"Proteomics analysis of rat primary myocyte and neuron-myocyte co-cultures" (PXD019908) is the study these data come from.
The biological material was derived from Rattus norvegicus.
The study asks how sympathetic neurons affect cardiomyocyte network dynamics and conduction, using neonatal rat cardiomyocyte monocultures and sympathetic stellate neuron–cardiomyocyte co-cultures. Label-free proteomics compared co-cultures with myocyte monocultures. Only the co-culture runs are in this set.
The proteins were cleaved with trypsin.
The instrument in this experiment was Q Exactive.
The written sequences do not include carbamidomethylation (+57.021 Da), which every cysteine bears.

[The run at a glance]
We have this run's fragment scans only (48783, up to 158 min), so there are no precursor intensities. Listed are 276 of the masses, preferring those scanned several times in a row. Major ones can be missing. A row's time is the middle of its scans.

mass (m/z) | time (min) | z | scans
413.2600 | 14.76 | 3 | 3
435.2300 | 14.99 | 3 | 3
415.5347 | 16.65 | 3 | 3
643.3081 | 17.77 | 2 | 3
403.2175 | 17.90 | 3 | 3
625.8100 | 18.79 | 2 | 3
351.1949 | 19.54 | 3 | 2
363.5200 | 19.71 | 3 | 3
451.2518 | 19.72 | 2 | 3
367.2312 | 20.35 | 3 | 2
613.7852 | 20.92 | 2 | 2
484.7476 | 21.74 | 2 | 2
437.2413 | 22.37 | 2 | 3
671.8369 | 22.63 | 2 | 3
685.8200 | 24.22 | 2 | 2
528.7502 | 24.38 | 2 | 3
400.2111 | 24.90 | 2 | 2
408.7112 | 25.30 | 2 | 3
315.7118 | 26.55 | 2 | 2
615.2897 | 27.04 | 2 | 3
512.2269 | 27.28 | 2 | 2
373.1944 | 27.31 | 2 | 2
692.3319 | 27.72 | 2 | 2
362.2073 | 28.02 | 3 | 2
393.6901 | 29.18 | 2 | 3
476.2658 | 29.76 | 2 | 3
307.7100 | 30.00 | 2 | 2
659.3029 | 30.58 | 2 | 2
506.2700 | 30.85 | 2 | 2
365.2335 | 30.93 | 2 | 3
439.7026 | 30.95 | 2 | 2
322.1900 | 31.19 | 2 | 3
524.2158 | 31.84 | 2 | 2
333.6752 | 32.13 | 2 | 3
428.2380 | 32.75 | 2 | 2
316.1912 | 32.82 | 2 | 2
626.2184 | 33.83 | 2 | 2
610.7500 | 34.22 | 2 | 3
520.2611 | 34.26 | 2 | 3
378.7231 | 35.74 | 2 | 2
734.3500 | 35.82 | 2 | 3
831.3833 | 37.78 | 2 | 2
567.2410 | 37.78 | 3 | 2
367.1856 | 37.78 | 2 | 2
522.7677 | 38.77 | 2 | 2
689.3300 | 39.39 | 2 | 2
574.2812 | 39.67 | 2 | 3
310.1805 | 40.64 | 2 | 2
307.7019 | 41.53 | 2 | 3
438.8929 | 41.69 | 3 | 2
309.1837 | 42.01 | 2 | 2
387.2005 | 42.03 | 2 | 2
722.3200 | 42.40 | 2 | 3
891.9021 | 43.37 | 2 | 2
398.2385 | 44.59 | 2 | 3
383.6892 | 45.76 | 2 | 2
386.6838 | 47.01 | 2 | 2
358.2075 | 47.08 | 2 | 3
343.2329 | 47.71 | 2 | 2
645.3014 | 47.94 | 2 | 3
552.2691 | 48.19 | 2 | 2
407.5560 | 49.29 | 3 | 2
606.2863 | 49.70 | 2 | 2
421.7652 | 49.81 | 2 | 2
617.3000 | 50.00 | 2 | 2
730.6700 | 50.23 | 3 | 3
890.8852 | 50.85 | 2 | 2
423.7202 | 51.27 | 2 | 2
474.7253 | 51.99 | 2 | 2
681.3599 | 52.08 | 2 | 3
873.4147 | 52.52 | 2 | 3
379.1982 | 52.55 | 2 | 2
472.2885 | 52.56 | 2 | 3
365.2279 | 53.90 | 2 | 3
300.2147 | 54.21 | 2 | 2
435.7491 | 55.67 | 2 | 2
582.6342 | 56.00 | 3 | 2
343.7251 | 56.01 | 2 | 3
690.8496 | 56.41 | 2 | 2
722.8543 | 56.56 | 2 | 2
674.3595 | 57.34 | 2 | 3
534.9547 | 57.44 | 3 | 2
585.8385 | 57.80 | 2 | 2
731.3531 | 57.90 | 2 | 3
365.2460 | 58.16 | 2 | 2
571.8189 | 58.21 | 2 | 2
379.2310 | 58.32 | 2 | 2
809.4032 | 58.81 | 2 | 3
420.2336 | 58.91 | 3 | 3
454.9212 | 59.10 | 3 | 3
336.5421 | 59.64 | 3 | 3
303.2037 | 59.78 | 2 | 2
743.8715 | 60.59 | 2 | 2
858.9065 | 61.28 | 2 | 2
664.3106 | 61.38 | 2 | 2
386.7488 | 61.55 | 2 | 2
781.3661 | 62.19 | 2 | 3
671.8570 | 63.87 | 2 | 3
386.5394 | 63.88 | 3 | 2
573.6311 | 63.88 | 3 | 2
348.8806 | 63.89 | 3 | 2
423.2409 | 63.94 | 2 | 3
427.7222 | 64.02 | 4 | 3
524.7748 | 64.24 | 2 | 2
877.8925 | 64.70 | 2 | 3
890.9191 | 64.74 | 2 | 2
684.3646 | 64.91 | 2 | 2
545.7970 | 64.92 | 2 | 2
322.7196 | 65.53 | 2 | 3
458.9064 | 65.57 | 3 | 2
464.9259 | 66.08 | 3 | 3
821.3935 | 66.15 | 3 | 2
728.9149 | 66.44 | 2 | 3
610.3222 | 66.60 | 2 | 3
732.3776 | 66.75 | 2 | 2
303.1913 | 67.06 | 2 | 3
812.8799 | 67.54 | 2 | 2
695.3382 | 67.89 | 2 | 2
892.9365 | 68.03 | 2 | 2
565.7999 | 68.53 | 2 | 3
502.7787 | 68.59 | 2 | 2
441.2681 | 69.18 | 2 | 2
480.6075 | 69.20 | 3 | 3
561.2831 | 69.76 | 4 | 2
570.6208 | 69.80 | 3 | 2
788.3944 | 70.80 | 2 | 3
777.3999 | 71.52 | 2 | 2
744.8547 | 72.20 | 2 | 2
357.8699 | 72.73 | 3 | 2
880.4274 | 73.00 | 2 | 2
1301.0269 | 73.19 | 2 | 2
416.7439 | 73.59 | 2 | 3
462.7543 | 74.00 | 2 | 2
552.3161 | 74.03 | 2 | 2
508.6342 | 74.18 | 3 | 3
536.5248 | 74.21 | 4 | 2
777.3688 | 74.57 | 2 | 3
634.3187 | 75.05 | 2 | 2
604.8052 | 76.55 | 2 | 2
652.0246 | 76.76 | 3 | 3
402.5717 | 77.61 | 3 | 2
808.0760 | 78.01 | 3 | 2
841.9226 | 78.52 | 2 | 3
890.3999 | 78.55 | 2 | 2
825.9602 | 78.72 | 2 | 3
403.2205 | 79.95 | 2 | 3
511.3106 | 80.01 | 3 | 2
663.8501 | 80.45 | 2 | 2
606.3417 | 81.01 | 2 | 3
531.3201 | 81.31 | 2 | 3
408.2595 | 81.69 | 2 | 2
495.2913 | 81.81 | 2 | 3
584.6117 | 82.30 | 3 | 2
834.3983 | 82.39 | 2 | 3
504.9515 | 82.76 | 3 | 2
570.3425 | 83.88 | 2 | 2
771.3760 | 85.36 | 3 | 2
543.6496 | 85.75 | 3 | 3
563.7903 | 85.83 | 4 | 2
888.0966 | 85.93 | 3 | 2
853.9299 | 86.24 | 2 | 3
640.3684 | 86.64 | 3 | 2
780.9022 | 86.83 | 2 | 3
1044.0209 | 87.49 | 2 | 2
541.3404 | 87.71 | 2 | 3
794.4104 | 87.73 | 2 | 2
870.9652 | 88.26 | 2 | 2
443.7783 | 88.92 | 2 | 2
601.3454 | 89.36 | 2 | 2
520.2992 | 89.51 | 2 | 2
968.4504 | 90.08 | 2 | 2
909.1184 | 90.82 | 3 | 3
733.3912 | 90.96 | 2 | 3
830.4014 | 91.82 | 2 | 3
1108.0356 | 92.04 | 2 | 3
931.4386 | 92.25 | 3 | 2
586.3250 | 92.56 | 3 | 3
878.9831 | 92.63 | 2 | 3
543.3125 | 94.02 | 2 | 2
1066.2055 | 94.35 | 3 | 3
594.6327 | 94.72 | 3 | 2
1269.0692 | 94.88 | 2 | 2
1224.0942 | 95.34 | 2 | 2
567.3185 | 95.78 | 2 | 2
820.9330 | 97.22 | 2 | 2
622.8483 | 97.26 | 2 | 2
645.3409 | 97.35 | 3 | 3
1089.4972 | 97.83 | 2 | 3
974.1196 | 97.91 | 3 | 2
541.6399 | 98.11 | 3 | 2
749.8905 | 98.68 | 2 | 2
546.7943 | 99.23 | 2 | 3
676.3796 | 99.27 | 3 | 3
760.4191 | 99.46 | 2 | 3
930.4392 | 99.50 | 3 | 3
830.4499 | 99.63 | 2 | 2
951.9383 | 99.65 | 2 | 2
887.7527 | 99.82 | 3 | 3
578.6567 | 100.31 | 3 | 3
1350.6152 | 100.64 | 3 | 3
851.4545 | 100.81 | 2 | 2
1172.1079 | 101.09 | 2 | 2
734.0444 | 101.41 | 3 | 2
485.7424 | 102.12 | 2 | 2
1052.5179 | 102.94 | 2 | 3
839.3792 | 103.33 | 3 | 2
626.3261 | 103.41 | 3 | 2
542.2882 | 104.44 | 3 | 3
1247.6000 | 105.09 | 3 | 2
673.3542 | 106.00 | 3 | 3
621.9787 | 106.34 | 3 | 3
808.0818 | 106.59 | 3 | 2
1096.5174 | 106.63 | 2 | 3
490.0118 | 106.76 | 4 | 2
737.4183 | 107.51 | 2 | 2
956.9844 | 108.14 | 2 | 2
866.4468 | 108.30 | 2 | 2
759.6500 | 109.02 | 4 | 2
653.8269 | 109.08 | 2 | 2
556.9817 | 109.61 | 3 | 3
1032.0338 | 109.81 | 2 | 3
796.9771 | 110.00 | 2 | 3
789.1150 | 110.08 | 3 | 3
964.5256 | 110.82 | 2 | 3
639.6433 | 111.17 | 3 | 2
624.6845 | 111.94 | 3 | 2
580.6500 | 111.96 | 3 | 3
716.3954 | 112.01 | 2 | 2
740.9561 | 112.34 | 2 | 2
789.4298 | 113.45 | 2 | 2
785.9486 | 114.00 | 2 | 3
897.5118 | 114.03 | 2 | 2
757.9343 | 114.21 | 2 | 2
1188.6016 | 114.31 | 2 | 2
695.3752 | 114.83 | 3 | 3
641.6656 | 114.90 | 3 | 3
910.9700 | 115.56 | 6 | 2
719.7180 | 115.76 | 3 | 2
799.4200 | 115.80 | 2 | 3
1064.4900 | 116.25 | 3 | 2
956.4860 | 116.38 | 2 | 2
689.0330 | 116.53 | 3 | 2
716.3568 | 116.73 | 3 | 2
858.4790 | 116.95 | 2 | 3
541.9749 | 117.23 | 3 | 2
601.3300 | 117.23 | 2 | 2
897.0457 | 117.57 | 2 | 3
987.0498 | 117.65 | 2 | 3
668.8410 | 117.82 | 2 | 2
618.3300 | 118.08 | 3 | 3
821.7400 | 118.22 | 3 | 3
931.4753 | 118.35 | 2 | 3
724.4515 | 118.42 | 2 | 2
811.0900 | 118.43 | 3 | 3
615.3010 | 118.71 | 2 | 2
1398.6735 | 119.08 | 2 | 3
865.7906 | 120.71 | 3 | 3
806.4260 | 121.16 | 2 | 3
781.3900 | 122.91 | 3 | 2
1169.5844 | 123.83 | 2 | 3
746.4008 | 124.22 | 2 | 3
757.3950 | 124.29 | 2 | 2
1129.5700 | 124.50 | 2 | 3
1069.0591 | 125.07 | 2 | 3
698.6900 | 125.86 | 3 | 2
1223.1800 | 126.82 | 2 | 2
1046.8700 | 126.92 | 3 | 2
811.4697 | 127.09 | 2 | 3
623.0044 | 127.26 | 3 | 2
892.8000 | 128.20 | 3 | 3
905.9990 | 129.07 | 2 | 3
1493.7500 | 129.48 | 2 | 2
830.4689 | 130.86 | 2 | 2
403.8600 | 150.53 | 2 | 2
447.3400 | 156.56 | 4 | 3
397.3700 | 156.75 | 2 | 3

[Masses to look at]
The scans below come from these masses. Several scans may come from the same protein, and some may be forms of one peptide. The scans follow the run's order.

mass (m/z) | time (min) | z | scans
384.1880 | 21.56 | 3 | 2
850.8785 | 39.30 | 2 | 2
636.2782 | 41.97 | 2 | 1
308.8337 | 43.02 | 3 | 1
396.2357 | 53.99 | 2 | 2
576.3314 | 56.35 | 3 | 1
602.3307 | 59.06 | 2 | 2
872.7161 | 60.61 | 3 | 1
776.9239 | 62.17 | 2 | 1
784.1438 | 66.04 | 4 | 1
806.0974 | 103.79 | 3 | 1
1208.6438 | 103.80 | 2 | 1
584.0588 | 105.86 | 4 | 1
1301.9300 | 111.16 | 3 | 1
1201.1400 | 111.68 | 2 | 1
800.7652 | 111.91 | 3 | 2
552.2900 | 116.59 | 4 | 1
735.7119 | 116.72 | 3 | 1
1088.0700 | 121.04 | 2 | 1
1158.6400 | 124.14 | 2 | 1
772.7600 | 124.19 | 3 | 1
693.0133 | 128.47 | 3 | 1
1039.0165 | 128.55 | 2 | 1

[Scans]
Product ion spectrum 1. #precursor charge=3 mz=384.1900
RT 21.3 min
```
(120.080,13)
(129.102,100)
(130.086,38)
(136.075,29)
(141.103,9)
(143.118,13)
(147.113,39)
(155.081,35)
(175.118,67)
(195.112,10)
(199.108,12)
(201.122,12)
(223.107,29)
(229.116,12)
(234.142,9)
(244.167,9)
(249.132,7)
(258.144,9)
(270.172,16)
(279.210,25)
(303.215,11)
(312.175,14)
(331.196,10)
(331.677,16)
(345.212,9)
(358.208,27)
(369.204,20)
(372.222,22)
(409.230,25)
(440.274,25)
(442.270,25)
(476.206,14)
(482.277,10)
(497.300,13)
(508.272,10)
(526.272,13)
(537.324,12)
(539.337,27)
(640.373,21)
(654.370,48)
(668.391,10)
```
Top candidate: unidentified

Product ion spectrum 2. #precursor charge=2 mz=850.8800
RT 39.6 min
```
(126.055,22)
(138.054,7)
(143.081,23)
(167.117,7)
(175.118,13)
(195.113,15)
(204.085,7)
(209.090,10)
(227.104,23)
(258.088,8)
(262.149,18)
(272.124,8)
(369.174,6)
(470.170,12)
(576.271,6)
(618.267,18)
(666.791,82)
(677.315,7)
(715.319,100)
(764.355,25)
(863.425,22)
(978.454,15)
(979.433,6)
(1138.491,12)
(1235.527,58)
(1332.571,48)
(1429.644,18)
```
Top candidate: AAEPPPCDVSTGQESR 99%
Assignments: 143.08 b2, 167.12 internal PP-CO, 175.12 y1, 195.11 internal PP, 209.09 internal EP-H2O, 227.10 internal EP, 258.09 internal PC, 262.15 y2, 272.12 b3, 369.17 b4, 470.17 internal PPCD, 576.27 y5, 618.27 y11^2, 666.79 y12^2, 677.32 y6, 715.32 y13^2, 764.36 y7, 863.43 y8, 978.45 y9, 1138.49 y10, 1235.53 y11, 1332.57 y12, 1429.64 y13

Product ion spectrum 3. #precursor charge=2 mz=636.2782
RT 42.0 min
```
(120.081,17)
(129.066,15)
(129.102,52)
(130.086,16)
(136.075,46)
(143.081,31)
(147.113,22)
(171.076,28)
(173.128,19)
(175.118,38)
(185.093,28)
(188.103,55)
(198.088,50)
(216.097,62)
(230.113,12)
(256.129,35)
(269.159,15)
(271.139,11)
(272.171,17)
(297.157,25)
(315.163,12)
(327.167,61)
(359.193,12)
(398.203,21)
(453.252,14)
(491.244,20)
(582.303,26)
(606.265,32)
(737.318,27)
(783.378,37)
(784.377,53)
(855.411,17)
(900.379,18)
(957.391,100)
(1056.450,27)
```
Top candidate: NTVGYMDDQTK 99%
Assignments: 129.10 y1-H2O, 130.09 y1-NH3, 136.08 immonium Y, 147.11 y1, 188.10 a2, 198.09 b2-H2O, 216.10 b2, 230.11 internal QT, 297.16 b3-H2O, 315.16 b3, 359.19 y3-NH3, 491.24 y4, 606.27 y5, 737.32 y6, 900.38 y7, 957.39 y8, 1056.45 y9

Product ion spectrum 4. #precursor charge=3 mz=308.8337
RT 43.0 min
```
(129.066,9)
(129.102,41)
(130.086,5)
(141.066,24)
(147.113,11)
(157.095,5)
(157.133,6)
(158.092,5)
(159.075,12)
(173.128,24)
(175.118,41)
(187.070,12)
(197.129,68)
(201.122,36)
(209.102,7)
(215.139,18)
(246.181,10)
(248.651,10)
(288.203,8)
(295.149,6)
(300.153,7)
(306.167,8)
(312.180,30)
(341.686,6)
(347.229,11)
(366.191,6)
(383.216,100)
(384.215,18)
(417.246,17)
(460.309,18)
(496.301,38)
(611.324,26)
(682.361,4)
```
Top candidate: ELADIAHR 99%
Assignments: 158.09 y1-NH3, 159.08 internal AD-CO, 175.12 y1, 187.07 internal AD, 209.10 internal AH, 215.14 a2, 248.65 y4^2, 295.15 y2-NH3, 306.17 y5^2, 312.18 y2, 341.69 y6^2, 366.19 y3-NH3, 383.22 y3, 496.30 y4, 611.32 y5, 682.36 y6

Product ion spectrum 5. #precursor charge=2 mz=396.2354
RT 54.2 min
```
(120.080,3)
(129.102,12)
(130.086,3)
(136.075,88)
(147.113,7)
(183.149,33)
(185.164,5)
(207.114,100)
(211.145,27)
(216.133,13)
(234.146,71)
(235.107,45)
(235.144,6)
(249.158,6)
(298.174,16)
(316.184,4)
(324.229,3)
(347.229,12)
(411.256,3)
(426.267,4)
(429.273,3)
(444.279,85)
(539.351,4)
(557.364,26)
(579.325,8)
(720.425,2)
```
Top candidate: AYIPISK 99%
Assignments: 129.10 y1-H2O, 130.09 y1-NH3, 136.08 immonium Y, 147.11 y1, 183.15 internal IP-CO, 207.11 a2, 211.15 internal IP, 216.13 y2-H2O, 234.15 y2, 235.11 b2, 298.17 internal PIS, 324.23 internal IPI, 347.23 y3, 411.26 internal IPIS, 426.27 y4-H2O, 444.28 y4, 539.35 y5-H2O, 557.36 y5, 720.43 y6

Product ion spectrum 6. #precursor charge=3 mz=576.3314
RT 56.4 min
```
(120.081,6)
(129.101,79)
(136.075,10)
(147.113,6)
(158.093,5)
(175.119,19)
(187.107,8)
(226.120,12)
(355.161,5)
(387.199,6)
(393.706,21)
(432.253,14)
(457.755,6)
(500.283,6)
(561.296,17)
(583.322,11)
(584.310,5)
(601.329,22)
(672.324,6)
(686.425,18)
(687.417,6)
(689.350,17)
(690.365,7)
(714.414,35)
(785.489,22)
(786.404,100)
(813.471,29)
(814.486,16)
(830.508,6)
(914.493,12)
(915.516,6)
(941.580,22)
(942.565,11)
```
Top candidate: RTEITIVKPQESGLR 99%
Assignments: 158.09 y1-NH3, 175.12 y1, 226.12 internal PQ, 355.16 internal PQE, 387.20 b3, 393.71 y7^2, 432.25 y4, 457.76 y8^2, 500.28 b4, 561.30 y5, 583.32 b5-H2O, 584.31 b5-NH3, 601.33 b5, 672.32 y6-NH3, 689.35 y6, 714.41 b6, 785.49 a7, 786.40 y7, 813.47 b7, 914.49 y8, 941.58 b8

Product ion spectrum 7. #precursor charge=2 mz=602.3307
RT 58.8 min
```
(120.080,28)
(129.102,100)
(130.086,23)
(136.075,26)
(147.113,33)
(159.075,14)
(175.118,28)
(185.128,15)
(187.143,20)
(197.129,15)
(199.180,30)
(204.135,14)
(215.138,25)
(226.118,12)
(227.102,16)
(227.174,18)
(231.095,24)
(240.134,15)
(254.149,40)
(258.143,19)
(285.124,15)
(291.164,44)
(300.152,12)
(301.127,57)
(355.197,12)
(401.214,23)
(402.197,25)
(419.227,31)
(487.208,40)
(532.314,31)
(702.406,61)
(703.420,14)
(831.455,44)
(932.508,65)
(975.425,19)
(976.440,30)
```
Top candidate: GTITEVALQSGK 99%
Assignments: 129.10 y1-H2O, 130.09 y1-NH3, 147.11 y1, 159.08 b2, 185.13 internal AL, 187.14 internal TI-CO, 197.13 internal TI-H2O, 204.14 y2, 215.14 internal TI, 231.10 internal TE, 254.15 b3-H2O, 291.16 y3, 355.20 b4-H2O, 401.21 y4-H2O, 402.20 y4-NH3, 419.23 y4, 532.31 y5, 702.41 y7, 831.46 y8, 932.51 y9

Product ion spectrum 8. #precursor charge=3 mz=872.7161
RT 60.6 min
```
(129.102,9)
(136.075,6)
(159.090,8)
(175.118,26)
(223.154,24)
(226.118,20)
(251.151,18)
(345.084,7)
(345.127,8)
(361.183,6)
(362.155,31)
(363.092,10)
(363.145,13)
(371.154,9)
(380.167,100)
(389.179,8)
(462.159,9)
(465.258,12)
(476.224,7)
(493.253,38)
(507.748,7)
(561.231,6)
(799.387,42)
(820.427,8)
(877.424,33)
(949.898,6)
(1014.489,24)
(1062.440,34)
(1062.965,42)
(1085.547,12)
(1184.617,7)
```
Top candidate: NQHIPQYCGSCWAHGSTSALADR 90%
Assignments: 136.08 immonium Y, 159.09 immonium W, 175.12 y1, 223.15 internal HI-CO, 226.12 internal PQ, 251.15 internal HI, 361.18 y3, 362.16 b3-H2O, 363.15 b3-NH3, 380.17 b3, 389.18 internal PQY, 465.26 a4, 476.22 b4-NH3, 493.25 b4, 507.75 y10^2, 820.43 y8, 877.42 y9, 949.90 y17^2, 1014.49 y10, 1062.44 y19^2, 1085.55 y11

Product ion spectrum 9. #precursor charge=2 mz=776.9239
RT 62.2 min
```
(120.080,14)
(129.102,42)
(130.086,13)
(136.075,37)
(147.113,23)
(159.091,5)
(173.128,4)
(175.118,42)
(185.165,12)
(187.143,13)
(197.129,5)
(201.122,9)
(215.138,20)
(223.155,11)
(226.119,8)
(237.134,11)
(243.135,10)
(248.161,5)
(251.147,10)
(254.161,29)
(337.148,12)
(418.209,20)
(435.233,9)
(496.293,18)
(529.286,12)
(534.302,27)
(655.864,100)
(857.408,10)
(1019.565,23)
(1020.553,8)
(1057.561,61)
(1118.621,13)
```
Top candidate: LEPRPPVTEVPYR 90%
Assignments: 136.08 immonium Y, 173.13 internal VT-CO, 175.12 y1, 197.13 internal PV, 201.12 internal VT, 215.14 a2, 243.14 b2, 254.16 internal PR, 418.21 y3-NH3, 435.23 y3, 496.29 b4, 529.29 y9^2, 534.30 y4, 655.86 y11^2, 1019.57 b9, 1057.56 y9, 1118.62 b10

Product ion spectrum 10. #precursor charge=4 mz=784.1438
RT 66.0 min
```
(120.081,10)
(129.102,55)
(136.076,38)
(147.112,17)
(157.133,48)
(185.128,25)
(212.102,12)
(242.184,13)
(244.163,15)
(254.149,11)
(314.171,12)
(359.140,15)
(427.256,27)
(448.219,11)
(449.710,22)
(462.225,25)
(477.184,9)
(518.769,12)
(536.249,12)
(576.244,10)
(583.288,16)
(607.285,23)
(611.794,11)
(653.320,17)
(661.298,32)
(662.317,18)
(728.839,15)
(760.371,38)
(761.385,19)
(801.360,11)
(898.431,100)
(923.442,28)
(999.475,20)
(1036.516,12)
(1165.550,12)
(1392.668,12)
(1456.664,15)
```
Top candidate: ALSDHHVYLEGTLLKPNM(ox)VTPGHACTQK 99%
Assignments: 129.10 y1-H2O, 136.08 immonium Y, 147.11 y1, 157.13 a2, 185.13 b2, 212.10 internal PN, 242.18 internal LK, 244.16 a3, 254.15 b3-H2O, 359.14 internal PNM(ox), 449.71 y8^2, 462.23 b8^2, 477.18 internal SDHH, 518.77 b9^2, 536.25 y4, 583.29 b10^2, 607.29 y5, 611.79 b11^2, 653.32 b12-H2O^2, 661.30 b6, 662.32 b12^2, 728.84 y13^2, 760.37 b7, 801.36 y7, 898.43 y8, 923.44 b8, 999.48 y9, 1036.52 b9, 1165.55 b10, 1392.67 y13-CH4SO, 1456.66 y13

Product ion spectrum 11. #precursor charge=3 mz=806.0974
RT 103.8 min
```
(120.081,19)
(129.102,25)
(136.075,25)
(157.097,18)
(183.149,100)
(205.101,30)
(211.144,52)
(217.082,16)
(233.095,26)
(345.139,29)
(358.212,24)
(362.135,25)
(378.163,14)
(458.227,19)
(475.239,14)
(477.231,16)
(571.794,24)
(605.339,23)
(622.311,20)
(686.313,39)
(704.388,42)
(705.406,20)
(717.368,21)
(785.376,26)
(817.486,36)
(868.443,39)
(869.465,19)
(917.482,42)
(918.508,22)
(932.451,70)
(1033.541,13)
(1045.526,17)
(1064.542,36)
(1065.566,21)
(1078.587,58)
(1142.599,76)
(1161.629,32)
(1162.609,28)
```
Top candidate: VKDVYVITDQIPIFVTM(ox)YQK 99%
Assignments: 120.08 immonium F, 129.10 y1-H2O, 136.08 immonium Y, 211.14 b2-NH3, 217.08 internal TD, 345.14 internal TDQ, 358.21 internal PIF, 378.16 internal DVY, 477.23 internal DVYV, 571.79 y9^2, 605.34 b5, 622.31 y5-CH4SO, 686.31 y5, 704.39 b6, 785.38 y6, 817.49 b7, 918.51 b8, 932.45 y7, 1033.54 b9, 1045.53 y8, 1078.59 y9-CH4SO, 1142.60 y9, 1161.63 b10

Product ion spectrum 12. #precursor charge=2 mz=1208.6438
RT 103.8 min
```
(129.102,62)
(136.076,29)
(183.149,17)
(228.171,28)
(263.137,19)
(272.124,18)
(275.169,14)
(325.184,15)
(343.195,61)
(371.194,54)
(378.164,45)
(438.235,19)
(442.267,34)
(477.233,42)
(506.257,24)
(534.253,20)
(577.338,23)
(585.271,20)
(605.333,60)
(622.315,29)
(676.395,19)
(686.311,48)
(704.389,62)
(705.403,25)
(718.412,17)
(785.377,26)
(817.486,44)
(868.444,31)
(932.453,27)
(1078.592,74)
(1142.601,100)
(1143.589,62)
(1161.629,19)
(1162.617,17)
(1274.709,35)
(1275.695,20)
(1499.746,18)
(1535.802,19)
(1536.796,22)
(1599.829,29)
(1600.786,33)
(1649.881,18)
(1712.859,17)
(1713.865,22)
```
Same neutral mass as scan 11, in a different charge state and at about the same time. The peaks in common include that scan's b5, b6, b7, b10, y5, y6, y7 and y9.
Top candidate: VKDVYVITDQIPIFVTM(ox)YQK 99%
Assignments: 129.10 y1-H2O, 136.08 immonium Y, 228.17 b2, 263.14 internal VY, 275.17 y2, 325.18 b3-H2O, 343.20 b3, 378.16 internal DVY, 438.24 y3, 442.27 b4, 477.23 internal DVYV, 577.34 a5, 585.27 y4, 605.33 b5, 686.31 y5, 704.39 b6, 785.38 y6, 817.49 b7, 932.45 y7, 1078.59 y9-CH4SO, 1142.60 y9, 1143.59 b10-H2O, 1161.63 b10, 1274.71 b11, 1599.83 y13, 1712.86 y14, 1713.87 y14 isotope

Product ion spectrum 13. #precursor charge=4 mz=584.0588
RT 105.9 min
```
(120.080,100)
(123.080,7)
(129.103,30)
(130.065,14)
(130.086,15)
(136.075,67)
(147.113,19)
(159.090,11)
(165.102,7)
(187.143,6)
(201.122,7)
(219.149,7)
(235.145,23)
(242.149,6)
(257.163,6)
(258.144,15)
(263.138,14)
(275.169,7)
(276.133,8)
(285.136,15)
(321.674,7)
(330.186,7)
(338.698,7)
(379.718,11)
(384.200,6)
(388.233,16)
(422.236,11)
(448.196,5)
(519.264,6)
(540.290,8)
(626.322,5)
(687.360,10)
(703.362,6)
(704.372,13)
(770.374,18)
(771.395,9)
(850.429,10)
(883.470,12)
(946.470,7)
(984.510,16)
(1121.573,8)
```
Top candidate: KKWNFVYVFHTLGQYFQK 90%
Assignments: 120.08 immonium F, 129.10 b2^2, 130.09 y1-NH3, 136.08 immonium Y, 147.11 y1, 159.09 immonium W, 235.15 internal VY-CO, 257.16 y2-H2O, 258.14 y2-NH3, 263.14 internal VY, 275.17 y2, 276.13 internal FQ, 285.14 internal FH, 384.20 internal VFH, 422.24 y3, 448.20 internal WNF, 540.29 b4-NH3, 626.32 y10-NH3^2, 687.36 b5-NH3, 770.37 y6, 883.47 y7, 984.51 y8, 1121.57 y9

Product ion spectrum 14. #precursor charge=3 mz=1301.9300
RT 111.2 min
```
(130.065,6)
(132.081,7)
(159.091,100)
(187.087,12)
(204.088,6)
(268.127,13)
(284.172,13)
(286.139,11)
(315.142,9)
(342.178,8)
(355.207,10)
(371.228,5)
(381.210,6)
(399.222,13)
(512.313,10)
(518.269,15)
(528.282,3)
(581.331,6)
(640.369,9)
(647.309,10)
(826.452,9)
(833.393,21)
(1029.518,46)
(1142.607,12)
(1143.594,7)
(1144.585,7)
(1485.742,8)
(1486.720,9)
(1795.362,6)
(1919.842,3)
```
Top candidate: GAWPSTLLSVQNVIDCGNAGSCEGGN(deam)DLPVWEYAHK with an M+1 precursor 35%; else GAWPSTLLSVQNVIDCGNAGSCEGGNDLPVWEYAHK with an M+2 precursor 30%; else GAWPSTLLSVQN(deam)VIDCGNAGSCEGGNDLPVWEYAHK with an M+1 precursor 10%; else GAWPSTLLSVQNVIDCGN(deam)AGSCEGGNDLPVWEYAHK with an M+1 precursor 10%
Deamidation and a 13C precursor both add about 1 Da.
Assignments, assuming the first: 159.09 immonium W, 268.13 internal PST-H2O, 284.17 y2, 286.14 internal PST, 315.14 b3, 342.18 internal VQN, 355.21 y3, 399.22 internal PSTL, 518.27 y4, 647.31 y5, 826.45 b8, 833.39 y6, 1029.52 y8, 1142.61 y9, 1486.72 y13, 1919.84 y17

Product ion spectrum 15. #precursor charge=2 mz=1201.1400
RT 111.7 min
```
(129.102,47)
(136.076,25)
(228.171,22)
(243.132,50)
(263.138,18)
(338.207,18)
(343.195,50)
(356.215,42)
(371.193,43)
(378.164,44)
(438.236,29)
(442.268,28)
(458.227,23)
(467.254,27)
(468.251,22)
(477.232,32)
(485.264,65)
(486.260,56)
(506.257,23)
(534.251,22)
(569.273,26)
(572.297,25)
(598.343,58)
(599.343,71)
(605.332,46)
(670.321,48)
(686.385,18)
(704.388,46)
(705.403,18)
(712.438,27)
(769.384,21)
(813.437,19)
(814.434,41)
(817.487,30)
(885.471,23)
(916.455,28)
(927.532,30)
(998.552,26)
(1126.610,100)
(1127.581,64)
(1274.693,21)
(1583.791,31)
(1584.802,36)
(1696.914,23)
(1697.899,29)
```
Top candidate: VKDVYVITDQIPIFVTMYQK with an M+1 precursor 95%
Assignments: 129.10 y1-H2O, 136.08 immonium Y, 228.17 b2, 263.14 internal VY, 343.20 b3, 378.16 internal DVY, 438.24 y3, 442.27 b4, 458.23 internal ITDQ, 477.23 internal DVYV, 506.26 internal KDVY, 569.27 y4, 572.30 b10-H2O^2, 605.33 b5, 670.32 y5, 686.39 b12^2, 704.39 b6, 769.38 y6, 817.49 b7, 916.46 y7, 1126.61 y9, 1127.58 b19^2, 1274.69 b11, 1583.79 y13, 1584.80 y13 isotope, 1696.91 y14

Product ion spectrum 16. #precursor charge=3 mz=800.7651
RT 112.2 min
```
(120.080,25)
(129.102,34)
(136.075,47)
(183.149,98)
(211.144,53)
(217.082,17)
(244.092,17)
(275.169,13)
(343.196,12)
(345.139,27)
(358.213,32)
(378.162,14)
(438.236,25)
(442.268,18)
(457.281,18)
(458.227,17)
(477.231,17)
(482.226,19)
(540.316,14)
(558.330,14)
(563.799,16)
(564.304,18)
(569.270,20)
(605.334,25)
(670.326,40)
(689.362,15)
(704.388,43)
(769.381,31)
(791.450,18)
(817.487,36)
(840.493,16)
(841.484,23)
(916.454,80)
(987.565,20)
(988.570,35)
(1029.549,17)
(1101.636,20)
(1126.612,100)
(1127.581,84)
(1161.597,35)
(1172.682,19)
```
Relative to scan 11, the neutral mass is about 16.00 Da lighter. Shared peaks include scan 11's b5, b6 and b7. Moved by the same mass: that scan's y5 to 670.33, y6 to 769.38, y7 to 916.45, y8 to 1029.55, y9 to 1126.61.
Top candidate: VKDVYVITDQIPIFVTMYQK 99%
Assignments: 120.08 immonium F, 129.10 y1-H2O, 136.08 immonium Y, 211.14 b2-NH3, 217.08 internal TD, 244.09 internal DQ, 275.17 y2, 343.20 b3, 345.14 internal TDQ, 358.21 internal PIF, 378.16 internal DVY, 438.24 y3, 442.27 b4, 457.28 internal PIFV, 477.23 internal DVYV, 563.80 y9^2, 564.30 y9^2 isotope, 569.27 y4, 605.33 b5, 670.33 y5, 689.36 internal PIFVTM, 704.39 b6, 769.38 y6, 817.49 b7, 916.45 y7, 1029.55 y8, 1126.61 y9, 1127.58 b19^2, 1161.60 b10

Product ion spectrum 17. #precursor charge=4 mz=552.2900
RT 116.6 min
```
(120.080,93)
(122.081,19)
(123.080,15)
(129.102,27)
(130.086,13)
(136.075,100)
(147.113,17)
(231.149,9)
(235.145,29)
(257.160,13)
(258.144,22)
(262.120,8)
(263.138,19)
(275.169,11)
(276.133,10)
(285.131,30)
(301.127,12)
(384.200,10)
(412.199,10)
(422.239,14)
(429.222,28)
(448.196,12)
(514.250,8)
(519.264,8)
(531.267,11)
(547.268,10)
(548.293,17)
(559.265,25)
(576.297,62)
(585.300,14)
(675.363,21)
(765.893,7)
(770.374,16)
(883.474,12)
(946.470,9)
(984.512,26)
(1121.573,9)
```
Top candidate: KWNFVYVFHTLGQYFQK with an M+1 precursor 99%
Assignments: 120.08 immonium F, 129.10 y1-H2O, 130.09 y1-NH3, 136.08 immonium Y, 147.11 y1, 235.15 internal VY-CO, 257.16 y2-H2O, 258.14 y2-NH3, 262.12 internal NF, 263.14 internal VY, 275.17 y2, 276.13 internal FQ, 285.13 internal FH, 301.13 internal WN, 384.20 internal VFH, 412.20 b3-NH3, 422.24 y3, 429.22 b3, 448.20 internal WNF, 547.27 internal WNFV, 559.27 b4-NH3, 576.30 b4, 585.30 y4, 675.36 b5, 765.89 y12^2, 770.37 y6, 883.47 y7, 984.51 y8, 1121.57 y9

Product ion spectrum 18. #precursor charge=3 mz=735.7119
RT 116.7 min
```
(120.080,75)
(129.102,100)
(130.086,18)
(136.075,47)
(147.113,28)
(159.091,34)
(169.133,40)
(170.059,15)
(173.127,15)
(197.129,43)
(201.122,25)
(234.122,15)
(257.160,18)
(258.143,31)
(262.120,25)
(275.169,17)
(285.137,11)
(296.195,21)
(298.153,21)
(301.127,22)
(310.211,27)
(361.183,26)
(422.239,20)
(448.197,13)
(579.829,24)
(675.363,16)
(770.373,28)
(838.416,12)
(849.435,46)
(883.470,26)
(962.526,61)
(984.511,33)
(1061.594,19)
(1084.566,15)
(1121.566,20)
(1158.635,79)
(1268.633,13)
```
Relative to scan 13, the neutral mass is about 128.09 Da lighter. The peaks in common include that scan's y1, y2, y3, y6, y7, y8 and y9.
Top candidate: KWNFVYVFHTLGQYFQK 99%
Assignments: 120.08 immonium F, 129.10 y1-H2O, 130.09 y1-NH3, 136.08 immonium Y, 147.11 y1, 159.09 immonium W, 234.12 internal NF-CO, 257.16 y2-H2O, 258.14 y2-NH3, 262.12 internal NF, 275.17 y2, 298.15 b2-NH3, 301.13 internal WN, 361.18 internal NFV, 422.24 y3, 448.20 internal WNF, 675.36 b5, 770.37 y6, 838.42 b6, 883.47 y7, 984.51 y8, 1084.57 b8, 1121.57 y9, 1268.63 y10

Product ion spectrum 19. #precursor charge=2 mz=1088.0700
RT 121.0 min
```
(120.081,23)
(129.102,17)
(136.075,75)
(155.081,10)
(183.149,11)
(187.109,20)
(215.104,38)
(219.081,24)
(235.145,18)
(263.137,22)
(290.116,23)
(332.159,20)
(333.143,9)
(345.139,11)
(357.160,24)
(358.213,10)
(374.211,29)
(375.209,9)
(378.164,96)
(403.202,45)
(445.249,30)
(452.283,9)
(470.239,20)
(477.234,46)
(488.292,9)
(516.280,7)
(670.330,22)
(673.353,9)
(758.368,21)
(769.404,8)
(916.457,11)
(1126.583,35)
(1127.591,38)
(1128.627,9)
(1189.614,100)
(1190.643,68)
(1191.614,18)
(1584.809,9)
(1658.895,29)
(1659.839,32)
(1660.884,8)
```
Top candidate: DVYVITDQIPIFVTMYQK with an M+2 precursor 85%; else DVYVITDQ(deam)IPIFVTMYQK with an M+1 precursor 5%
Deamidation and a 13C precursor both add about 1 Da.
Assignments, assuming the first: 120.08 immonium F, 129.10 y1-H2O, 136.08 immonium Y, 187.11 a2, 215.10 b2, 345.14 internal TDQ, 358.21 internal PIF, 378.16 b3, 452.28 internal QIPI, 477.23 b4, 670.33 y5, 673.35 b6-H2O, 769.40 y6, 916.46 y7, 1126.58 y9, 1127.59 y9 isotope

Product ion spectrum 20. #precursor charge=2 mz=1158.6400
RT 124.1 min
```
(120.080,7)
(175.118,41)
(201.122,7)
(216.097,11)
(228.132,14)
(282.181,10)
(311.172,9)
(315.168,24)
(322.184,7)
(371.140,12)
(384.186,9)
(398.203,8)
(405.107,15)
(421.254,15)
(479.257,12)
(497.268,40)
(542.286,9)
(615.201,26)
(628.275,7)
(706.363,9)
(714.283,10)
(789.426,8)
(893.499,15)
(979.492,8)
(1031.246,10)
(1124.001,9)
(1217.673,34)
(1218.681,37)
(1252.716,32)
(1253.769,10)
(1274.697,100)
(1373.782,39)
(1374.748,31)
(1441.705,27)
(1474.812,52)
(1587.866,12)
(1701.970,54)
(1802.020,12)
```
Top candidate: VSINTVNLTVGPQVMEVIVFR with an M+1 precursor 85%; else VSINTVN(deam)LTVGPQVMEVIVFR 15%
Deamidation and a 13C precursor both add about 1 Da.
Assignments, assuming the first: 120.08 immonium F, 175.12 y1, 201.12 internal SI, 216.10 internal NT, 282.18 b3-H2O, 315.17 internal SIN, 322.18 y2, 421.25 y3, 497.27 b5-H2O, 893.50 y7, 1217.67 y10, 1218.68 y10 isotope, 1274.70 y11, 1373.78 y12, 1474.81 y13, 1587.87 y14, 1701.97 y15

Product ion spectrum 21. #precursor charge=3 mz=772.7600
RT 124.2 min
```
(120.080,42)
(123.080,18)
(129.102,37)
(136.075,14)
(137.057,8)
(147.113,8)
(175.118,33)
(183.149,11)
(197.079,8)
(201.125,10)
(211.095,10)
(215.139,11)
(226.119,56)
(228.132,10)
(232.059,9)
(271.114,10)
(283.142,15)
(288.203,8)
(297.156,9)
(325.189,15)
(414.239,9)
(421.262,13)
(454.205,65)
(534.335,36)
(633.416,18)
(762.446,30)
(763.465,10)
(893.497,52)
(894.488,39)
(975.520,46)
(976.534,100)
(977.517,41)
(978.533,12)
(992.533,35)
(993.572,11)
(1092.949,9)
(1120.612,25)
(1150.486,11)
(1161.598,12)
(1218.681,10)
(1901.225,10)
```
Top candidate: VSINTVNLTVGPQVMEVIVFR with an M+1 precursor 55%; else VSINTVN(deam)LTVGPQVMEVIVFR 25%; else VSIN(deam)TVNLTVGPQVMEVIVFR 10%
Deamidation and a 13C precursor both add about 1 Da.
Assignments, assuming the first: 120.08 immonium F, 175.12 y1, 283.14 internal GPQ, 325.19 internal PQV, 414.24 b4, 421.26 y3, 534.34 y4, 633.42 y5, 762.45 y6, 893.50 y7, 975.52 y8-NH3, 1120.61 y9

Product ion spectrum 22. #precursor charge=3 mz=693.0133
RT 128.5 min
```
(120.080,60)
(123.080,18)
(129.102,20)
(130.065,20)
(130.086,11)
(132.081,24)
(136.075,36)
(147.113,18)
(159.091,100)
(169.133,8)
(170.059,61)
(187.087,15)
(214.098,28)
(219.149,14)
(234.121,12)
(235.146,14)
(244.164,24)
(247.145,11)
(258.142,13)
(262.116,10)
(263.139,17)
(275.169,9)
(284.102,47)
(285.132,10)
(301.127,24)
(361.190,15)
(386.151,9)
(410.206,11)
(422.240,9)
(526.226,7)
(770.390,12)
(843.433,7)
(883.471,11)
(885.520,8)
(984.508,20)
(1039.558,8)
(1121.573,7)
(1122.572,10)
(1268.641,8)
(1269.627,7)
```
Against scan 18, this peptide measures about 128.10 Da lighter. Shared peaks include scan 18's y1, y2, y3, y6, y7, y8, y9 and y10.
Top candidate: WNFVYVFHTLGQYFQK 99%
Assignments: 120.08 immonium F, 129.10 y1-H2O, 130.09 y1-NH3, 136.08 immonium Y, 147.11 y1, 159.09 immonium W, 219.15 internal FV-CO, 235.15 internal VY-CO, 247.15 internal FV, 258.14 y2-NH3, 263.14 internal VY, 275.17 y2, 284.10 b2-NH3, 285.13 internal FH, 301.13 b2, 361.19 internal NFV, 410.21 internal FVY, 422.24 y3, 770.39 y6, 883.47 y7, 984.51 y8, 1121.57 y9, 1268.64 y10

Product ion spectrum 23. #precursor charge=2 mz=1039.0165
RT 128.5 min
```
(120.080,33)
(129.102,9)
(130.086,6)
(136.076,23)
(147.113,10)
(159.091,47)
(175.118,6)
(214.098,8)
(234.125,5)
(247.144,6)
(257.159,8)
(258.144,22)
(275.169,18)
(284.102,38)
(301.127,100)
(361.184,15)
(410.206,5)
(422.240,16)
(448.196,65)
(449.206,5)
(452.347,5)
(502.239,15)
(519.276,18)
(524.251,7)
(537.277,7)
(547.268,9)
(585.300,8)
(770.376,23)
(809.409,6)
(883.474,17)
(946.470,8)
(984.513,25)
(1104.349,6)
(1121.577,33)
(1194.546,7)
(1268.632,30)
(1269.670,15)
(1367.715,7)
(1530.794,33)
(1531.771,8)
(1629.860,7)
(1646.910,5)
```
Same neutral mass as scan 22, in a different charge state and at about the same time. Shared peaks include scan 22's y1, y2, y3, y6, y7, y8, y9 and y10.
Top candidate: WNFVYVFHTLGQYFQK 99%
Assignments: 120.08 immonium F, 129.10 y1-H2O, 130.09 y1-NH3, 136.08 immonium Y, 147.11 y1, 159.09 immonium W, 247.14 internal FV, 257.16 y2-H2O, 258.14 y2-NH3, 275.17 y2, 284.10 b2-NH3, 301.13 b2, 410.21 internal FVY, 422.24 y3, 448.20 b3, 524.25 internal NFVY, 547.27 b4, 585.30 y4, 770.38 y6, 809.41 b6, 883.47 y7, 984.51 y8, 1121.58 y9, 1268.63 y10, 1367.72 y11, 1530.79 y12, 1629.86 y13

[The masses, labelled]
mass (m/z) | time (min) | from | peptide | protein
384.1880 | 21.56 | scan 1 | not assigned | -
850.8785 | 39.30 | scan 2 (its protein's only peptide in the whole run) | AAEPPPCDVSTGQESR | Tm7sf3 (rests on one peptide)
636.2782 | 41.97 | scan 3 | NTVGYMDDQTK | Col5a2
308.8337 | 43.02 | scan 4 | ELADIAHR | Aldoa
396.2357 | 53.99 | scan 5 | AYIPISK | Gpnmb
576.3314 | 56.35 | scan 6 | RTEITIVKPQESGLR | Septin9
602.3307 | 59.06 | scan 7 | GTITEVALQSGK | Cox15
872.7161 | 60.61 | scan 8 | NQHIPQYCGSCWAHGSTSALADR | Ctsz
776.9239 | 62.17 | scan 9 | LEPRPPVTEVPYR | Septin9
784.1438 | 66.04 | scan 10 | ALSDHHVYLEGTLLKPNM(ox)VTPGHACTQK | Aldoa
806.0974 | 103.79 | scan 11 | VKDVYVITDQIPIFVTM(ox)YQK | Gpnmb
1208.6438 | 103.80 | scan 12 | VKDVYVITDQIPIFVTM(ox)YQK | Gpnmb
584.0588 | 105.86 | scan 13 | KKWNFVYVFHTLGQYFQK | Gpnmb
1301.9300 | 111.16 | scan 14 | GAWPSTLLSVQNVIDCGNAGSCEGGN(deam)DLPVWEYAHK with an M+1 precursor (uncertain) | Ctsz
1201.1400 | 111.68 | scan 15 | VKDVYVITDQIPIFVTMYQK with an M+1 precursor | Gpnmb
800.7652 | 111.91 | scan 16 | VKDVYVITDQIPIFVTMYQK | Gpnmb
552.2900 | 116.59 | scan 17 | KWNFVYVFHTLGQYFQK with an M+1 precursor | Gpnmb
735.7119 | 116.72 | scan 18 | KWNFVYVFHTLGQYFQK | Gpnmb
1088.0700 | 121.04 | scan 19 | DVYVITDQIPIFVTMYQK with an M+2 precursor | Gpnmb
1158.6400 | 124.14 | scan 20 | VSINTVNLTVGPQVMEVIVFR with an M+1 precursor | Gpnmb
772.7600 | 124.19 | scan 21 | VSINTVNLTVGPQVMEVIVFR with an M+1 precursor (uncertain) | Gpnmb
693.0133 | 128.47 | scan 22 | WNFVYVFHTLGQYFQK | Gpnmb
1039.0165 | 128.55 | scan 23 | WNFVYVFHTLGQYFQK | Gpnmb

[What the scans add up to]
- Scans 4 and 10: 2 peptides of Fructose-bisphosphate aldolase A (Aldoa, P05065). These scans cover residues 15-22 and 216-243 of its 364 residues.
- Scans 5, 11, 12, 13, 15, 16, 17, 18, 19, 20, 21, 22 and 23: 7 peptides of Transmembrane glycoprotein NMB (Gpnmb, Q6P7C7). These scans cover residues 169-186, 194-214 and 219-245 of its 572 residues.
- Scans 6 and 9: 2 peptides of Septin-9 (Septin9, Q9QZR6). These scans cover residues 132-146 and 205-217 of its 564 residues.
- Scans 8 and 14: 2 peptides of Cathepsin Z (Ctsz, Q9R1T3). These scans cover residues 84-106 and 113-148 of its 306 residues.